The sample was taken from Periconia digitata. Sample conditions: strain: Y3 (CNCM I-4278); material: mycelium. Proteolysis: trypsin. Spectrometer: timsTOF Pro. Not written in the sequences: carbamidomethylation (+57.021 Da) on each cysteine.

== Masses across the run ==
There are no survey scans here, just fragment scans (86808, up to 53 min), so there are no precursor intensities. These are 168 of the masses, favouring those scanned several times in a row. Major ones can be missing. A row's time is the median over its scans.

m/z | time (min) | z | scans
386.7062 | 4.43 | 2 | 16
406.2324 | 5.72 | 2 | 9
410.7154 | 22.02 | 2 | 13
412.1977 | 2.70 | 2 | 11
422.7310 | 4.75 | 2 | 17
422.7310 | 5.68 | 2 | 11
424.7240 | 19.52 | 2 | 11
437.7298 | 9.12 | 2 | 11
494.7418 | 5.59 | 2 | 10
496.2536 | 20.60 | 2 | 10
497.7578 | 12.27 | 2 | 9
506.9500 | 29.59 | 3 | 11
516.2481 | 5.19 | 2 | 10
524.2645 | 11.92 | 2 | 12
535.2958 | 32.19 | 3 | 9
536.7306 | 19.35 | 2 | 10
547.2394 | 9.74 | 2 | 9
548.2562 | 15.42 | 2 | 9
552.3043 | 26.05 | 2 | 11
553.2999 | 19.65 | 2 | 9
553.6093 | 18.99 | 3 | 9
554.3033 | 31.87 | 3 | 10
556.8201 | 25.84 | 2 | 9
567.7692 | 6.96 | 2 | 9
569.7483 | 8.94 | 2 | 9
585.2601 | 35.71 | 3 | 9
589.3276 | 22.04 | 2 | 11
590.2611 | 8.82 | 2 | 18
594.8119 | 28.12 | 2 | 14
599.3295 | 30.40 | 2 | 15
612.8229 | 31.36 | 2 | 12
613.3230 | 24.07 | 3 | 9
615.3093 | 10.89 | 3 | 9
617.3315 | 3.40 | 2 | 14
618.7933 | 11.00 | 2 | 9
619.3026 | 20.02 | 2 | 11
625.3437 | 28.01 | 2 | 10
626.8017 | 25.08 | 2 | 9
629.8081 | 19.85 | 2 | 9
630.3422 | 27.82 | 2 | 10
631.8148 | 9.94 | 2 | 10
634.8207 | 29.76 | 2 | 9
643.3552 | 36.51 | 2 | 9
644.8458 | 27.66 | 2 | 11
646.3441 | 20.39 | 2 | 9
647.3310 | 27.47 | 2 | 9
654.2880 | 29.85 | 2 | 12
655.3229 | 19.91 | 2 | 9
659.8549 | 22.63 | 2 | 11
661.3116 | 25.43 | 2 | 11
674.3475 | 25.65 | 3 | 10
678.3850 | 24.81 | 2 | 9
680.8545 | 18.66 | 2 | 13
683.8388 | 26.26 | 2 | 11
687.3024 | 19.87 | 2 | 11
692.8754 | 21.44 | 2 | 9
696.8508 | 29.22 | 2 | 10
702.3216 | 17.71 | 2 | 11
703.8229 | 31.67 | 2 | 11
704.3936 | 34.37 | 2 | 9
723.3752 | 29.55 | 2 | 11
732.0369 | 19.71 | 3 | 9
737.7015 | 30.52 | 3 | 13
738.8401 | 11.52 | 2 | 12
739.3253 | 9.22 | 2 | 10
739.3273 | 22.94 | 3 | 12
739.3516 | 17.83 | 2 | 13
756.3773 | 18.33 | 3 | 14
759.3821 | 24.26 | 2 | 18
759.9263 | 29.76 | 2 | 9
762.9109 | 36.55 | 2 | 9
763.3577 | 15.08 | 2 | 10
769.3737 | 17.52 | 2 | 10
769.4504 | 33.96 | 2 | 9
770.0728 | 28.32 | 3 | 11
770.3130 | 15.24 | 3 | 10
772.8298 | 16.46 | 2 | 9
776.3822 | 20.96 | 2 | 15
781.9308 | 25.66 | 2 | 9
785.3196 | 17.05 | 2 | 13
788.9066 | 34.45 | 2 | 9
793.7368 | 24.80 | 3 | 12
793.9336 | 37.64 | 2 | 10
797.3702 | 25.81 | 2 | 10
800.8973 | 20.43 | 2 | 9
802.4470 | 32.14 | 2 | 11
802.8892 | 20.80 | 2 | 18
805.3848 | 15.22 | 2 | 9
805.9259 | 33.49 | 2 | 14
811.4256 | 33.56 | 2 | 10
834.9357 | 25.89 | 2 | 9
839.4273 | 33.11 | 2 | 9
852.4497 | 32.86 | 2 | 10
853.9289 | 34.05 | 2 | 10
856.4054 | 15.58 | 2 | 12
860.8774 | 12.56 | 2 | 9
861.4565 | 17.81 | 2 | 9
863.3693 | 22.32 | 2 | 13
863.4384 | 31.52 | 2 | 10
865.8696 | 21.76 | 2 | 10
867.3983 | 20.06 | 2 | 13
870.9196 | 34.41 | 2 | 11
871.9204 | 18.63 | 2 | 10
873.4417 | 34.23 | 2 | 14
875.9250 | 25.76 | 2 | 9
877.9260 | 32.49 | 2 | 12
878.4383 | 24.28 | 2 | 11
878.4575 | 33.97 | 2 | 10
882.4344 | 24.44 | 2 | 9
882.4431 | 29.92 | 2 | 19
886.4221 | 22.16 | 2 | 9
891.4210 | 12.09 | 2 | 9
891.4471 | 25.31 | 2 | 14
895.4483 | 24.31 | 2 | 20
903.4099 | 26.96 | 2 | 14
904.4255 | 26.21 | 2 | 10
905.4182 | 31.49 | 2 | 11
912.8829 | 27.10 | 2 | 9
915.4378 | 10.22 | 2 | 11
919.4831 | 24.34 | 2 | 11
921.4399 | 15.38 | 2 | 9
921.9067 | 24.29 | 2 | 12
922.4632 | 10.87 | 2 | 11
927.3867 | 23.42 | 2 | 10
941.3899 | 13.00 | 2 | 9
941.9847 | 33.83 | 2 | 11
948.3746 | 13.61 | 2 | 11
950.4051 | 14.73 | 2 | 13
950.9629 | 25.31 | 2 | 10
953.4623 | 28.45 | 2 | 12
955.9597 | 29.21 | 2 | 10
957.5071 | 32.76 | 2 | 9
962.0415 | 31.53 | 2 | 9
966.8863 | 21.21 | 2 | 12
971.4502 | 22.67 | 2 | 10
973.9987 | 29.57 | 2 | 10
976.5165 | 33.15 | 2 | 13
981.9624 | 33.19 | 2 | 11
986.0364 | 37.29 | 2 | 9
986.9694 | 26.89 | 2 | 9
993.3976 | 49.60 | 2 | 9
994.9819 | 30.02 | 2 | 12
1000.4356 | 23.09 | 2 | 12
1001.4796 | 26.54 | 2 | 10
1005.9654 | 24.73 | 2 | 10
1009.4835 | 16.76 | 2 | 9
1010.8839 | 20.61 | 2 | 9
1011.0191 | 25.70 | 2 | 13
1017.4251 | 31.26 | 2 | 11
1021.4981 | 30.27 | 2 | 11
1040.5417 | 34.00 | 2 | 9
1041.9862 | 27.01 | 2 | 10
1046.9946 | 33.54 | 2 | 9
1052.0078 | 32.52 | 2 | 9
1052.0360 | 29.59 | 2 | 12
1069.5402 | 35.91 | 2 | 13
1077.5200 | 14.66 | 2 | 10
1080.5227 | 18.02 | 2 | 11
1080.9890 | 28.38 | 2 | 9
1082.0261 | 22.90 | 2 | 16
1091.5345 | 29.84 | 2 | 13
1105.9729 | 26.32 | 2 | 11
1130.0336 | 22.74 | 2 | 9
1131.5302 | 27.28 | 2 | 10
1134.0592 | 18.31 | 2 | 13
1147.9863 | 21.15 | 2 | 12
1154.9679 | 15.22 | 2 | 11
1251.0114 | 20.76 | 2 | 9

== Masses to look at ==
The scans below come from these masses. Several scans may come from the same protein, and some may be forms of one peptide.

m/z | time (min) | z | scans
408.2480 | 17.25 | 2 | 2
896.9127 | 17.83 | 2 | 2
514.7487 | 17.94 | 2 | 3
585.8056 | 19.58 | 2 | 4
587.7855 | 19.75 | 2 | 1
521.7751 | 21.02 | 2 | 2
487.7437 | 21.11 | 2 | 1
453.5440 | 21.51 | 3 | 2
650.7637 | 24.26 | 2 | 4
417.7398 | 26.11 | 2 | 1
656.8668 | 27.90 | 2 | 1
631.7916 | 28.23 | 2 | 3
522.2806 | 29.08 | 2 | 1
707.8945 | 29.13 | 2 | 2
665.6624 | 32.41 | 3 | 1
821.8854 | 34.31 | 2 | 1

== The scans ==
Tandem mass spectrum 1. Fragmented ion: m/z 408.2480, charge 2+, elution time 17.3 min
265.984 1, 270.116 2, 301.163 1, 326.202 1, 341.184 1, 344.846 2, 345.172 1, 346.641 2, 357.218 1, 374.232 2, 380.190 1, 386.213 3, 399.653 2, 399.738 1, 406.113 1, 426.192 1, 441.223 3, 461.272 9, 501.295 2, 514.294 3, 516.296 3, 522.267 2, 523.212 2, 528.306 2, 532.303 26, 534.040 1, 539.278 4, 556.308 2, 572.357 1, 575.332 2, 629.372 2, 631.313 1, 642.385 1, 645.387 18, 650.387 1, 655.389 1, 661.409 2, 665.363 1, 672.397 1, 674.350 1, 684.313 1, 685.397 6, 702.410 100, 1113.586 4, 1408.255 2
Fragment matches:
m/z 357.218: y3-NH3
m/z 374.232: y3
m/z 399.738: parent-NH3^2+
m/z 461.272: y4
m/z 514.294: y5-H2O
m/z 532.303: y5
m/z 539.278: b6-NH3
m/z 556.308: b6
m/z 645.387: y6
m/z 685.397: y7-NH3
m/z 702.410: y7
Matches:
- LGLASNLK [high, 99%]
From: Acyl-CoA desaturase (PDIGIT_LOCUS10246, A0A9W4UMW0)

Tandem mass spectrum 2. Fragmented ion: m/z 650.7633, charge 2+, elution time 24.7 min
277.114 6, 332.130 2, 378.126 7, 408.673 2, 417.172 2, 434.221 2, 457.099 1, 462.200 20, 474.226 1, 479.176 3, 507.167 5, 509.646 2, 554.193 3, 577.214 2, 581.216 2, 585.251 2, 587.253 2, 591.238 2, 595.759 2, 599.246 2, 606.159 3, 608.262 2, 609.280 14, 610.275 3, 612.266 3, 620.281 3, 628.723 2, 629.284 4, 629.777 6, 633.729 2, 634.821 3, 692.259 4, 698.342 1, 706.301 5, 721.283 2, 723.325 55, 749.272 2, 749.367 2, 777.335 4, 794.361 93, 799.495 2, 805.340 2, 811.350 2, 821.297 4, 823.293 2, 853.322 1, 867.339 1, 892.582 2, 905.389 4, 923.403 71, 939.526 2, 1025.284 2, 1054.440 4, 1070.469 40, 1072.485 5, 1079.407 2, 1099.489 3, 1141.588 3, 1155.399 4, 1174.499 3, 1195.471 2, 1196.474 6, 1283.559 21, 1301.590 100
Fragment matches:
m/z 277.114: int(FE)
m/z 378.126: b3
m/z 462.200: y8^2+
m/z 479.176: a4
m/z 507.167: b4
m/z 609.280: y5
m/z 706.301: y6-NH3
m/z 723.325: y6
m/z 777.335: y7-NH3
m/z 794.361: y7
m/z 821.297: b7-H2O
m/z 905.389: y8-H2O
m/z 923.403: y8
m/z 1070.469: y9
Matches:
- DDFEANFEEGK [high, 99%]
From: MGS-like domain-containing protein (PDIGIT_LOCUS3977, A0A9W4U7X1)

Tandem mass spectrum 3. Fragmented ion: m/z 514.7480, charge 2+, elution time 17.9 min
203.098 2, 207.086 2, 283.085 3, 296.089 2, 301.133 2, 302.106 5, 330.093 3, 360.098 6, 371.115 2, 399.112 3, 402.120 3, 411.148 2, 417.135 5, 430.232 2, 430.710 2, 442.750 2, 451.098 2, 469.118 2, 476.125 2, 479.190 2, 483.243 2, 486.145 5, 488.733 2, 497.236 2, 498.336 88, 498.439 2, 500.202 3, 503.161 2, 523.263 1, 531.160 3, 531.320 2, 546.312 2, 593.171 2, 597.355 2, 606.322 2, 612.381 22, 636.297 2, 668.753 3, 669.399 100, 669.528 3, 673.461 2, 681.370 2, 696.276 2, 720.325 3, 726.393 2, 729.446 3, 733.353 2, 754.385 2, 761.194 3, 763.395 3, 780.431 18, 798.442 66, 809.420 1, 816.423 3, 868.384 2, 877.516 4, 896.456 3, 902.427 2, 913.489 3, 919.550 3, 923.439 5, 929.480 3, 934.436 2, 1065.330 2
Fragment matches:
m/z 360.098: b3
m/z 399.112: b4-H2O
m/z 498.336: y4
m/z 531.160: b5
m/z 612.381: y5
m/z 669.399: y6
m/z 780.431: y7-H2O
m/z 798.442: y7
m/z 896.456: y8-NH3
m/z 913.489: y8
Matches:
- DDEGNPIIR [high, 99%]
From: Acyl-CoA desaturase (PDIGIT_LOCUS10246, A0A9W4UMW0)

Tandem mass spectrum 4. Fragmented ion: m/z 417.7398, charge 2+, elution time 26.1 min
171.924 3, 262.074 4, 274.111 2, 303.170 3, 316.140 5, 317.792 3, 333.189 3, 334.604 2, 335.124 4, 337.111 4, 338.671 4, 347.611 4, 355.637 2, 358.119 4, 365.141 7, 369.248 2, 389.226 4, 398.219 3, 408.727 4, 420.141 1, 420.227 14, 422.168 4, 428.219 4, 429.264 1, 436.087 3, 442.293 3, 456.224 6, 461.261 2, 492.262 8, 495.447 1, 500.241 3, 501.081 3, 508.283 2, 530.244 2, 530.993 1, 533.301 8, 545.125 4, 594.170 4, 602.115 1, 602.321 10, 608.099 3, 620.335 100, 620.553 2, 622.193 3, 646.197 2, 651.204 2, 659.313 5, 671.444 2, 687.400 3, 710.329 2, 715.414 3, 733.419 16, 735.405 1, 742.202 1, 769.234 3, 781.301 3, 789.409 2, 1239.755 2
Fragment matches:
m/z 333.189: y2
m/z 408.727: parent-H2O^2+
m/z 533.301: y4
m/z 602.321: y5-H2O
m/z 620.335: y5
m/z 715.414: y6-H2O
m/z 733.419: y6
Matches:
- TLSLSWK [high, 99%]
From: MGS-like domain-containing protein (PDIGIT_LOCUS3977, A0A9W4U7X1)

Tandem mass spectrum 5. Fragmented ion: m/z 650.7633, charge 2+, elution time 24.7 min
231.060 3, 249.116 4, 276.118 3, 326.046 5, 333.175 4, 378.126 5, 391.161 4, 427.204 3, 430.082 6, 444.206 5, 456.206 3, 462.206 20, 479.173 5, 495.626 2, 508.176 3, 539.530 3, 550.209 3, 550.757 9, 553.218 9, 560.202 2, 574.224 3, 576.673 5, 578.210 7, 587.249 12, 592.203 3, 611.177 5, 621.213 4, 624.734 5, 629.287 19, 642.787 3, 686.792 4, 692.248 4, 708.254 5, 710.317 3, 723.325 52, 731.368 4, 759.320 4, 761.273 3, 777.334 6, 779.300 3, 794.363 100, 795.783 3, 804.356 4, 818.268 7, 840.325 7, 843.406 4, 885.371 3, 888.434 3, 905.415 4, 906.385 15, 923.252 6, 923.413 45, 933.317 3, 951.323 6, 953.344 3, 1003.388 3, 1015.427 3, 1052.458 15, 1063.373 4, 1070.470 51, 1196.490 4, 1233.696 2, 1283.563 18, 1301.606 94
Same precursor as scan 2 and at about the same time. The peaks in common include scan 2's b3, y6, y7, y8, y8^2+ and y9.
Fragment matches:
m/z 231.060: b2
m/z 333.175: y3
m/z 378.126: b3
m/z 391.161: int(NFE)
m/z 444.206: y4-H2O
m/z 462.206: y8^2+
m/z 550.209: a5
m/z 578.210: b5
m/z 692.248: b6
m/z 723.325: y6
m/z 777.334: y7-NH3
m/z 794.363: y7
m/z 906.385: y8-NH3
m/z 923.413: y8
m/z 951.323: b8-NH3
m/z 1052.458: y9-H2O
m/z 1070.470: y9
Matches:
- DDFEANFEEGK [high, 99%]
From: MGS-like domain-containing protein (PDIGIT_LOCUS3977, A0A9W4U7X1)

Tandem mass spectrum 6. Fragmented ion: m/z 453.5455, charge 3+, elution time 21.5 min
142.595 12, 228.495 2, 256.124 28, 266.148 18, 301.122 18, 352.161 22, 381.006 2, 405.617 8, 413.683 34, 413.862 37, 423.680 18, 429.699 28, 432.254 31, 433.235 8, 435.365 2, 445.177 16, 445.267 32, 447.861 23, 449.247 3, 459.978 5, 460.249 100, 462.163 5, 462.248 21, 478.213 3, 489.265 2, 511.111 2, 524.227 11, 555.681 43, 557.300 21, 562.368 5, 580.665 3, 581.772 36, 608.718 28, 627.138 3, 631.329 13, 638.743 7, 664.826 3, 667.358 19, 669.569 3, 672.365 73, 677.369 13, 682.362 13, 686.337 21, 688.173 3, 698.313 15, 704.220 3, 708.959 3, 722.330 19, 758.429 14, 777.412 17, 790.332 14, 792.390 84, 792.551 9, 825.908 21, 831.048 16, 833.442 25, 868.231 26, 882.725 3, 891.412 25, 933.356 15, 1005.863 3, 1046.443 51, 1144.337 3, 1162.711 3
Fragment matches: none made
Matches: no reliable match

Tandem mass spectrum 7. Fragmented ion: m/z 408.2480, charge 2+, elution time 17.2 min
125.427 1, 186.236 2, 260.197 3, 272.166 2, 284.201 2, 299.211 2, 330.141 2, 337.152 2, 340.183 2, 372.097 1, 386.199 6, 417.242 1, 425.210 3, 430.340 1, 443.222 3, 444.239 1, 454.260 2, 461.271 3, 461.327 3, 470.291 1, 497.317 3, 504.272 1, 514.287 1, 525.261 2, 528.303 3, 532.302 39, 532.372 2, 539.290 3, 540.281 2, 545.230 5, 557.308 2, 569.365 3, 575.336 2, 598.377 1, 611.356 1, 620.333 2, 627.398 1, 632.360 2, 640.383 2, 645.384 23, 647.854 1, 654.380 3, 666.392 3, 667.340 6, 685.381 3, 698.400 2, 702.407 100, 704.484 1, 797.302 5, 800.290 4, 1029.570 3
The same precursor as scan 1 and at about the same time. The peaks in common include scan 1's y4, y5, y6 and y7.
Fragment matches:
m/z 260.197: y2
m/z 284.201: b3
m/z 386.199: int(LASN)
m/z 444.239: y4-NH3
m/z 461.271: y4
m/z 514.287: y5-H2O
m/z 532.302: y5
m/z 539.290: b6-NH3
m/z 645.384: y6
m/z 685.381: y7-NH3
m/z 702.407: y7
Matches:
- LGLASNLK [high, 99%]
From: Acyl-CoA desaturase (PDIGIT_LOCUS10246, A0A9W4UMW0)

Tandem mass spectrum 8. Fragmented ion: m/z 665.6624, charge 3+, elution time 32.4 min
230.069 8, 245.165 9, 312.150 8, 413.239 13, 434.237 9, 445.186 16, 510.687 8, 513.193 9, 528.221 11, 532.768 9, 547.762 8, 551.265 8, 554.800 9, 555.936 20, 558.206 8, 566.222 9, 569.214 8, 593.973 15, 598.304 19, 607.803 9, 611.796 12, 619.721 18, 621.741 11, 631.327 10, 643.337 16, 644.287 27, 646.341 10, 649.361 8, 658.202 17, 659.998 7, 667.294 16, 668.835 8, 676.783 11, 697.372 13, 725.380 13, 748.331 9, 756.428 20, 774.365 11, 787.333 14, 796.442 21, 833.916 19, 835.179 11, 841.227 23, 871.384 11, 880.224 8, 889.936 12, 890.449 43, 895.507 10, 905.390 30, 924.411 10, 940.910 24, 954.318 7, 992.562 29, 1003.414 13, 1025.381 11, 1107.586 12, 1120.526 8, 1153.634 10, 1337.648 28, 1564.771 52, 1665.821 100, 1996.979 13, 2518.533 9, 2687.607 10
Fragment matches:
m/z 312.150: b3-H2O
m/z 528.221: b5-H2O
m/z 598.304: y4
m/z 659.998: parent-NH3^3+
m/z 668.835: y11^2+
m/z 697.372: y5
m/z 725.380: y12^2+
m/z 774.365: y13-NH3^2+
m/z 796.442: y6
m/z 889.936: y15^2+
m/z 895.507: y7
m/z 992.562: y8
m/z 1003.414: b9
m/z 1107.586: y9
m/z 1564.771: y13
m/z 1665.821: y14
Matches:
- TDITDLNDDPVVVWQHK [high, 99%]
From: Acyl-CoA desaturase (PDIGIT_LOCUS10246, A0A9W4UMW0)

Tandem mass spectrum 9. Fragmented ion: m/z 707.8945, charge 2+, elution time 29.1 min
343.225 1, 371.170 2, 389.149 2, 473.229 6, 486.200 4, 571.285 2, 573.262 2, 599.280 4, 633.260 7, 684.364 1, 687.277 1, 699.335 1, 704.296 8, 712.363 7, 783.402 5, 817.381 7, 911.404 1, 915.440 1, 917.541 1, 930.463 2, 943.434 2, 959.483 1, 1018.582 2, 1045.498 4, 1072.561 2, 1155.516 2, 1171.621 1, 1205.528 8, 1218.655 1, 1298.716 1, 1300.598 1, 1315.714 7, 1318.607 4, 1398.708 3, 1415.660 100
Fragment matches:
m/z 343.225: y3
m/z 917.541: y8
m/z 959.483: b9
m/z 1018.582: y9
m/z 1072.561: b10
m/z 1171.621: b11
m/z 1218.655: y11
m/z 1298.716: y12-NH3
m/z 1315.714: y12
Matches:
- VPAETFNTVIVPK [fairly high, 90%]
From: MGS-like domain-containing protein (PDIGIT_LOCUS3977, A0A9W4U7X1)

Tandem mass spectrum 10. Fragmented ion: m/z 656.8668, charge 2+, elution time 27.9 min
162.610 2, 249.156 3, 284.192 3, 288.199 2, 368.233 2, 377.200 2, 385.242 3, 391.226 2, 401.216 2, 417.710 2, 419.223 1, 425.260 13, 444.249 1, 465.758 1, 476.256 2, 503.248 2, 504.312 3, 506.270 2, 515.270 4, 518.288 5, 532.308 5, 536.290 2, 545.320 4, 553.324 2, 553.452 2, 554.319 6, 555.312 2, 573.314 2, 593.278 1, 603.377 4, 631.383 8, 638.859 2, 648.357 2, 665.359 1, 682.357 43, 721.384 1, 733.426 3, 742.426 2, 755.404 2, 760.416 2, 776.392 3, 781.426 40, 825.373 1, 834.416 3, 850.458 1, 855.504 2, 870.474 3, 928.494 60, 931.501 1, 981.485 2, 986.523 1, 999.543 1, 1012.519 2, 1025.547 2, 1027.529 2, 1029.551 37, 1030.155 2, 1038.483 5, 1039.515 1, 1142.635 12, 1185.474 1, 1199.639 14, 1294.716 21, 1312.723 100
Fragment matches:
m/z 284.192: b3
m/z 288.199: y2
m/z 385.242: b4
m/z 391.226: y6^2+
m/z 419.223: int(GITF)
m/z 425.260: y3
m/z 504.312: a5
m/z 506.270: y8-H2O^2+
m/z 515.270: y8^2+
m/z 532.308: b5
m/z 536.290: y4-NH3
m/z 553.324: y4
m/z 631.383: b6
m/z 648.357: parent-NH3^2+
m/z 682.357: y5
m/z 742.426: b7-H2O
m/z 760.416: b7
m/z 781.426: y6
m/z 870.474: b8-H2O
m/z 928.494: y7
m/z 1012.519: y8-NH3
m/z 1025.547: b9
m/z 1029.551: y8
m/z 1142.635: y9
m/z 1199.639: y10
m/z 1312.723: parent
Matches:
- LGITFVEQHIR [high, 99%]
From: MGS-like domain-containing protein (PDIGIT_LOCUS3977, A0A9W4U7X1)

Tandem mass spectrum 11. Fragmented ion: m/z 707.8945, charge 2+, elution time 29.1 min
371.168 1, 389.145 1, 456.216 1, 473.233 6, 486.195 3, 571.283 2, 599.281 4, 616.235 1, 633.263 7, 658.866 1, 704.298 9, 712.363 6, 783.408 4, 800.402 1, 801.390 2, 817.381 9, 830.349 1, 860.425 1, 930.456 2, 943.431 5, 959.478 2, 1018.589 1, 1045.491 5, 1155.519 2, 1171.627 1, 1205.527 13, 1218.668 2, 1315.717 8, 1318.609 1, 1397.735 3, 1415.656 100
The same precursor as scan 9 and at about the same time. Recurring here: scan 9's b9, b11, y9, y11 and y12.
Fragment matches:
m/z 959.478: b9
m/z 1018.589: y9
m/z 1171.627: b11
m/z 1218.668: y11
m/z 1315.717: y12
Matches:
- VPAETFNTVIVPK [fairly high, 90%]
From: MGS-like domain-containing protein (PDIGIT_LOCUS3977, A0A9W4U7X1)

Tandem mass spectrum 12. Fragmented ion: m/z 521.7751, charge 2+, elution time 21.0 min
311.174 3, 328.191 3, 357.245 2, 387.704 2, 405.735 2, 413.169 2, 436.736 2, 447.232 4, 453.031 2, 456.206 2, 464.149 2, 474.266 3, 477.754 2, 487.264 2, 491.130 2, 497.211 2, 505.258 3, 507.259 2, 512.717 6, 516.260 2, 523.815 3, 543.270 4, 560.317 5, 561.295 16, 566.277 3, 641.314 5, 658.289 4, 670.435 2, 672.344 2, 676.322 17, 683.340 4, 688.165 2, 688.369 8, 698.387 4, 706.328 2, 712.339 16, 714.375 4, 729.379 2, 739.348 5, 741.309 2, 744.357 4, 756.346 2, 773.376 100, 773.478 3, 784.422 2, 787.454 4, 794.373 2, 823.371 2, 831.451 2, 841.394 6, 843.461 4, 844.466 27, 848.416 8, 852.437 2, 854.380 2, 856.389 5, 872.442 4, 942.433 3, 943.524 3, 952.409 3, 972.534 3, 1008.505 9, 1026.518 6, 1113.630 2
Fragment matches:
m/z 474.266: y4
m/z 561.295: y5
m/z 676.322: y6
m/z 756.346: y7-NH3
m/z 773.376: y7
m/z 872.442: y8
Matches:
- GLVPDSGIER [high, 99%]
From: MGS-like domain-containing protein (PDIGIT_LOCUS3977, A0A9W4U7X1)

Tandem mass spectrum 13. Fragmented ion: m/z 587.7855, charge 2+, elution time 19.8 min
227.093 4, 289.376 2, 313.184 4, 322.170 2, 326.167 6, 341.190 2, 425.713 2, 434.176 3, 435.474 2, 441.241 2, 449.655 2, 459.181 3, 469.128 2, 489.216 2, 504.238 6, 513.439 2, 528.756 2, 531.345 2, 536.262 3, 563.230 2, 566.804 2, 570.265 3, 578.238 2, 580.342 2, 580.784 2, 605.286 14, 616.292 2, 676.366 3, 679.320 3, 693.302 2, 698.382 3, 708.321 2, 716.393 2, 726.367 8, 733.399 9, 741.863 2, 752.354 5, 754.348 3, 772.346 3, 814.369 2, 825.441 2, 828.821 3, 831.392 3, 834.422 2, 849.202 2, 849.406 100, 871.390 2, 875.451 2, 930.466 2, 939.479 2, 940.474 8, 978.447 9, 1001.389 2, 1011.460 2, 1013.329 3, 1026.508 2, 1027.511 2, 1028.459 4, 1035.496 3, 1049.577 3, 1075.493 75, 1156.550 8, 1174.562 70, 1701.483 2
Fragment matches:
m/z 326.167: b3
m/z 504.238: y4
m/z 605.286: y5
m/z 752.354: y6
m/z 831.392: y7-H2O
m/z 849.406: y7
m/z 978.447: y8
m/z 1075.493: y9
m/z 1174.562: parent
Matches:
- VPEPFTAEER [high, 99%]
From: MGS-like domain-containing protein (PDIGIT_LOCUS3977, A0A9W4U7X1)

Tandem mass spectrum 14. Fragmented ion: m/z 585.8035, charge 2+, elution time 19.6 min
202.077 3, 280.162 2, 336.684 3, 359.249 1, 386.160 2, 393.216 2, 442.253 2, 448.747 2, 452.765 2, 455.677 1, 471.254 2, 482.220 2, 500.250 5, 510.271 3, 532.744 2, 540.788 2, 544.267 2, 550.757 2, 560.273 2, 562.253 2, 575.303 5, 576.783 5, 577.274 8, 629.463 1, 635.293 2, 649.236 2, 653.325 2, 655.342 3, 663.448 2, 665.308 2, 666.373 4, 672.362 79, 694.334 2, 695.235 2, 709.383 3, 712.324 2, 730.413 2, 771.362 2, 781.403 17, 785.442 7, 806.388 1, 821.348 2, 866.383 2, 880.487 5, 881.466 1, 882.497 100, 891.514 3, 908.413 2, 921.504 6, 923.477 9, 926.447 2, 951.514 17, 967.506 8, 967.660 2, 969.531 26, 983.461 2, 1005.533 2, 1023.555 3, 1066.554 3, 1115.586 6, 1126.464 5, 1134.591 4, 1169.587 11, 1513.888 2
Fragment matches:
m/z 202.077: b2
m/z 336.684: y6^2+
m/z 386.160: b4
m/z 482.220: b5-NH3
m/z 575.303: y5
m/z 655.342: y6-NH3
m/z 672.362: y6
m/z 785.442: y7
m/z 866.383: b9-NH3
m/z 882.497: y8
m/z 951.514: y9-H2O
m/z 969.531: y9
Matches:
- NSSPLPESALR [fairly high, 90%]
From: MGS-like domain-containing protein (PDIGIT_LOCUS3977, A0A9W4U7X1)

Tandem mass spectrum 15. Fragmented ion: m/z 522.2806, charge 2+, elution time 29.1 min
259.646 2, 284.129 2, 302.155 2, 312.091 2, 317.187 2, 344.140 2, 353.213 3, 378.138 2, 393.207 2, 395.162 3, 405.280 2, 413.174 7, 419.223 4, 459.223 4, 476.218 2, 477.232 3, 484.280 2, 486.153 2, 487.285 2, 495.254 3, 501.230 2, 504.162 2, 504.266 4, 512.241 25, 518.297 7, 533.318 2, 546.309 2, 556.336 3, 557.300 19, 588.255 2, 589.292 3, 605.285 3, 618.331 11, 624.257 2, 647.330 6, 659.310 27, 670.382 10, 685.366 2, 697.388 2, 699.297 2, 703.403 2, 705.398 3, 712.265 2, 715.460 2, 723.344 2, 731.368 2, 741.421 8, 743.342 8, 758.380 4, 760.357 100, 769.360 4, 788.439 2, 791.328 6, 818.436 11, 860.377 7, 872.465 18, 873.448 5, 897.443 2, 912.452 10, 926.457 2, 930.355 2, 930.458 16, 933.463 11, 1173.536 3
Against scan 10, the neutral mass is about 269.17 Da lighter. Moved by the same mass: that scan's y5 to 413.174 (y3 here), y6 to 512.241 (y4 here), y7 to 659.310 (y5 here), y9 to 873.448 (y7 here), y10 to 930.458 (y8 here).
Fragment matches:
m/z 284.129: y2
m/z 395.162: y3-H2O
m/z 413.174: y3
m/z 419.223: int(GITF)
m/z 477.232: int(TFVE)
m/z 512.241: y4
m/z 659.310: y5
m/z 760.357: y6
m/z 873.448: y7
m/z 912.452: y8-H2O
m/z 930.458: y8
Matches:
- LGITFVEQH [high, 99%]
From: MGS-like domain-containing protein (PDIGIT_LOCUS3977, A0A9W4U7X1)

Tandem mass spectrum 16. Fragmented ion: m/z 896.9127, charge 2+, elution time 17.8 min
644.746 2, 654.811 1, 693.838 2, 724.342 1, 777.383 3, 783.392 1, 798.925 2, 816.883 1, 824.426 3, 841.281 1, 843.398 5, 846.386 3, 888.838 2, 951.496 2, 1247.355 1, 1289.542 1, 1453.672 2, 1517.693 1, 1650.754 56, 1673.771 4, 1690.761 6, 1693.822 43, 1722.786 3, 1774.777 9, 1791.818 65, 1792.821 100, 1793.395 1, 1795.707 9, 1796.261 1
Fragment matches:
m/z 654.811: y12^2+
m/z 724.342: y6
m/z 816.883: y16-H2O^2+
m/z 951.496: y9
m/z 1517.693: b16
m/z 1650.754: y16
Matches:
- AAPTGSQNDGAVFETAEK [low, 60%]
From: MGS-like domain-containing protein (PDIGIT_LOCUS3977, A0A9W4U7X1), if the peptide is right

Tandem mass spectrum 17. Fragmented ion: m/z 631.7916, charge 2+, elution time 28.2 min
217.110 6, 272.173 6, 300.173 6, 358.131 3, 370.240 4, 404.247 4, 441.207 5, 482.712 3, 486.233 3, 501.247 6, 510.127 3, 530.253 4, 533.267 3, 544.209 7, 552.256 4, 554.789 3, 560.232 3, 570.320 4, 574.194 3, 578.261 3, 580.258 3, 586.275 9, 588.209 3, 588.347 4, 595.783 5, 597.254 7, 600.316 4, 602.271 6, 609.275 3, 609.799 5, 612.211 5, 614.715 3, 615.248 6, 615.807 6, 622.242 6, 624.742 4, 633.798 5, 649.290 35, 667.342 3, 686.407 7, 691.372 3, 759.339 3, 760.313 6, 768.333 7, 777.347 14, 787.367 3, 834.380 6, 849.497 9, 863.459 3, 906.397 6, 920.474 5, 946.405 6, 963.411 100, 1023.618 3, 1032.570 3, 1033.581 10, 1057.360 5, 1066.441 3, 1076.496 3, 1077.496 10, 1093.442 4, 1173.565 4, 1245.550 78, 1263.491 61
Fragment matches:
m/z 272.173: a2
m/z 300.173: b2
m/z 486.233: b4
m/z 649.290: y5
m/z 759.339: y6-H2O
m/z 760.313: y6-NH3
m/z 777.347: y6
m/z 906.397: y7
m/z 963.411: y8
m/z 1076.496: y9
Matches:
- WLGEQPFDDR [high, 99%]
From: Acyl-CoA desaturase (PDIGIT_LOCUS10246, A0A9W4UMW0)

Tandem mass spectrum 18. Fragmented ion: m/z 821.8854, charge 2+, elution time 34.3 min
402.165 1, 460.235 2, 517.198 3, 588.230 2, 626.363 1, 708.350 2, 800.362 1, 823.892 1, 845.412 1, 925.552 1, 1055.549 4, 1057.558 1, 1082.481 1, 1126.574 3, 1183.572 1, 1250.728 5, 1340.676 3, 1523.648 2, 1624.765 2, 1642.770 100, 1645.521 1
Fragment matches:
m/z 402.165: b3
m/z 460.235: y4
m/z 517.198: b4
m/z 588.230: b5
m/z 708.350: y6
m/z 845.412: y7
m/z 1055.549: y9
m/z 1082.481: b9
m/z 1126.574: y10
m/z 1340.676: y12
m/z 1642.770: parent
Matches:
- (ac)-MEVDAPLHFTPDTK [high, 99%]
From: 60S ribosomal export protein NMD3 (PDIGIT_LOCUS15503, A0A9W4UXM8)

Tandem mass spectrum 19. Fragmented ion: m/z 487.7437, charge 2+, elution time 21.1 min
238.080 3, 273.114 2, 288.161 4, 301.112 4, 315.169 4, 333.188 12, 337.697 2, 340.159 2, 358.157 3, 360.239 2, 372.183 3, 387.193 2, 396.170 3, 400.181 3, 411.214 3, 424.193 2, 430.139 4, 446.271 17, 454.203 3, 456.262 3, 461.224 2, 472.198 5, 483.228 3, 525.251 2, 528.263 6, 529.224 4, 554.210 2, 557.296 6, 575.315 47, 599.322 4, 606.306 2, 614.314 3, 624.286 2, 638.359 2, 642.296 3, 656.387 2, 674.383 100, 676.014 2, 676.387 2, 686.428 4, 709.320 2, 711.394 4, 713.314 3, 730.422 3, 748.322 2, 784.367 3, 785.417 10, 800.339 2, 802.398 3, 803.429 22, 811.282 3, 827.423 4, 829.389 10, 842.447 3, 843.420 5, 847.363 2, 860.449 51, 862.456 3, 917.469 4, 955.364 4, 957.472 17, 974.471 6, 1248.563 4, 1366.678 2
Fragment matches:
m/z 288.161: y4^2+
m/z 301.112: b4
m/z 333.188: y2
m/z 337.697: y5^2+
m/z 358.157: int(EVE)
m/z 372.183: a5
m/z 400.181: b5
m/z 446.271: y3
m/z 529.224: b6
m/z 557.296: y4-H2O
m/z 575.315: y4
m/z 614.314: a7
m/z 624.286: b7-H2O
m/z 642.296: b7
m/z 674.383: y5
m/z 785.417: y6-H2O
m/z 803.429: y6
m/z 842.447: y7-H2O
m/z 843.420: y7-NH3
m/z 860.449: y7
m/z 917.469: y8
Matches:
- GGGEVEIWK [high, 99%]
From: Acyl-CoA desaturase (PDIGIT_LOCUS10246, A0A9W4UMW0)

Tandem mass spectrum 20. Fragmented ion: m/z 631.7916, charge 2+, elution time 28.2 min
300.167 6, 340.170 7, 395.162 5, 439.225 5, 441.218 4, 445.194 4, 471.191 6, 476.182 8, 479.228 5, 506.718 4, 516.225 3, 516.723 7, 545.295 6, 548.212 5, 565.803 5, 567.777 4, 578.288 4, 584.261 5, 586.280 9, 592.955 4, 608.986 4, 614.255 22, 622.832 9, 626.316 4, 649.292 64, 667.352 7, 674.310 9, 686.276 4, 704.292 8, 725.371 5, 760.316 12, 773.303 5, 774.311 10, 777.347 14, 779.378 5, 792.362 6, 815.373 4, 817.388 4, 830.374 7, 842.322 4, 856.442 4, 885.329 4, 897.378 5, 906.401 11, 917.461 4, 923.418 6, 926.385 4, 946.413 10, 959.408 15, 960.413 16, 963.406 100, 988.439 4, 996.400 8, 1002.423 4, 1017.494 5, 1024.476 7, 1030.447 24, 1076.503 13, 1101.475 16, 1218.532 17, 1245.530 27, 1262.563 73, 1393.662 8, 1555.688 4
The same precursor as scan 17 and at about the same time. Recurring here: that scan's b2, y5, y6, y7, y8 and y9.
Fragment matches:
m/z 300.167: b2
m/z 445.194: y7-NH3^2+
m/z 649.292: y5
m/z 760.316: y6-NH3
m/z 777.347: y6
m/z 906.401: y7
m/z 963.406: y8
m/z 1076.503: y9
Matches:
- WLGEQPFDDR [high, 99%]
From: Acyl-CoA desaturase (PDIGIT_LOCUS10246, A0A9W4UMW0)

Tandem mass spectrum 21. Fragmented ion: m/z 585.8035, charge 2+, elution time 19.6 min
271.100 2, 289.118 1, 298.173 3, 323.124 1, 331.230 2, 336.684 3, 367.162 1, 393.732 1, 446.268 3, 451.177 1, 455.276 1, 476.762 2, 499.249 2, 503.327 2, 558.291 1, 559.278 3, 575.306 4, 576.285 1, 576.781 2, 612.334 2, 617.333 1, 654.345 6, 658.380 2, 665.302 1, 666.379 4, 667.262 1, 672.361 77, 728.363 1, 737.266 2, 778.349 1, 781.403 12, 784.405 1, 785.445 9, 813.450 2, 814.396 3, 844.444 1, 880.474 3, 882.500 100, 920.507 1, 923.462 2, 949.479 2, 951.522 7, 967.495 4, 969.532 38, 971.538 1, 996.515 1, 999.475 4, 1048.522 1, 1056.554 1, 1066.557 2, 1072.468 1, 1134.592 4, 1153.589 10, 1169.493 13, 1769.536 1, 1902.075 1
The same precursor as scan 14 and at about the same time. The peaks in common include that scan's y5, y6, y6^2+, y7, y8 and y9.
Fragment matches:
m/z 271.100: b3-H2O
m/z 289.118: b3
m/z 298.173: int(SPL)
m/z 336.684: y6^2+
m/z 446.268: y4
m/z 476.762: y9-NH3^2+
m/z 499.249: b5
m/z 558.291: y5-NH3
m/z 575.306: y5
m/z 654.345: y6-H2O
m/z 672.361: y6
m/z 785.445: y7
m/z 882.500: y8
m/z 951.522: y9-H2O
m/z 969.532: y9
m/z 996.515: b10
m/z 1056.554: y10
Matches:
- NSSPLPESALR [high, 99%]
From: MGS-like domain-containing protein (PDIGIT_LOCUS3977, A0A9W4U7X1)

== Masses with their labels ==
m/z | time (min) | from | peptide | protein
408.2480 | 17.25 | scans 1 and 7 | LGLASNLK | Acyl-CoA desaturase (A0A9W4UMW0)
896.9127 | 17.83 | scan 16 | AAPTGSQNDGAVFETAEK (uncertain) | MGS-like domain-containing protein (A0A9W4U7X1), if the peptide is right
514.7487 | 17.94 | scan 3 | DDEGNPIIR | Acyl-CoA desaturase (A0A9W4UMW0)
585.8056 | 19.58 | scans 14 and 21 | NSSPLPESALR | MGS-like domain-containing protein (A0A9W4U7X1)
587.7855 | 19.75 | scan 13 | VPEPFTAEER | MGS-like domain-containing protein (A0A9W4U7X1)
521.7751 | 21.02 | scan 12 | GLVPDSGIER | MGS-like domain-containing protein (A0A9W4U7X1)
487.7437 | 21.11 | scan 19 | GGGEVEIWK | Acyl-CoA desaturase (A0A9W4UMW0)
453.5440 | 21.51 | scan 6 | unlabelled | -
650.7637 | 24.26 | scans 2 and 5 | DDFEANFEEGK | MGS-like domain-containing protein (A0A9W4U7X1)
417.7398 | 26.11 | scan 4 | TLSLSWK | MGS-like domain-containing protein (A0A9W4U7X1)
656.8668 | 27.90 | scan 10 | LGITFVEQHIR | MGS-like domain-containing protein (A0A9W4U7X1)
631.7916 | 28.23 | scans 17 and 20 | WLGEQPFDDR | Acyl-CoA desaturase (A0A9W4UMW0)
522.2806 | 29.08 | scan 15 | LGITFVEQH | MGS-like domain-containing protein (A0A9W4U7X1)
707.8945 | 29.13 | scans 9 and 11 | VPAETFNTVIVPK | MGS-like domain-containing protein (A0A9W4U7X1)
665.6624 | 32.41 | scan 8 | TDITDLNDDPVVVWQHK | Acyl-CoA desaturase (A0A9W4UMW0)
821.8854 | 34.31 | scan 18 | (ac)-MEVDAPLHFTPDTK | 60S ribosomal export protein NMD3 (A0A9W4UXM8)

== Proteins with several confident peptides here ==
- Scans 1, 3, 7, 8, 17, 19 and 20: 5 peptides of Acyl-CoA desaturase (PDIGIT_LOCUS10246, A0A9W4UMW0). These scans cover residues 182-198, 251-260, 311-318, 432-440 and 454-462 of its 480 residues.
- Scans 2, 4, 5, 9, 10, 11, 12, 13, 14, 15 and 21: 8 peptides of MGS-like domain-containing protein (PDIGIT_LOCUS3977, A0A9W4U7X1). These scans cover residues 396-419, 476-482, 500-530 and 584-594 of its 598 residues. Scan 16 may belong here too.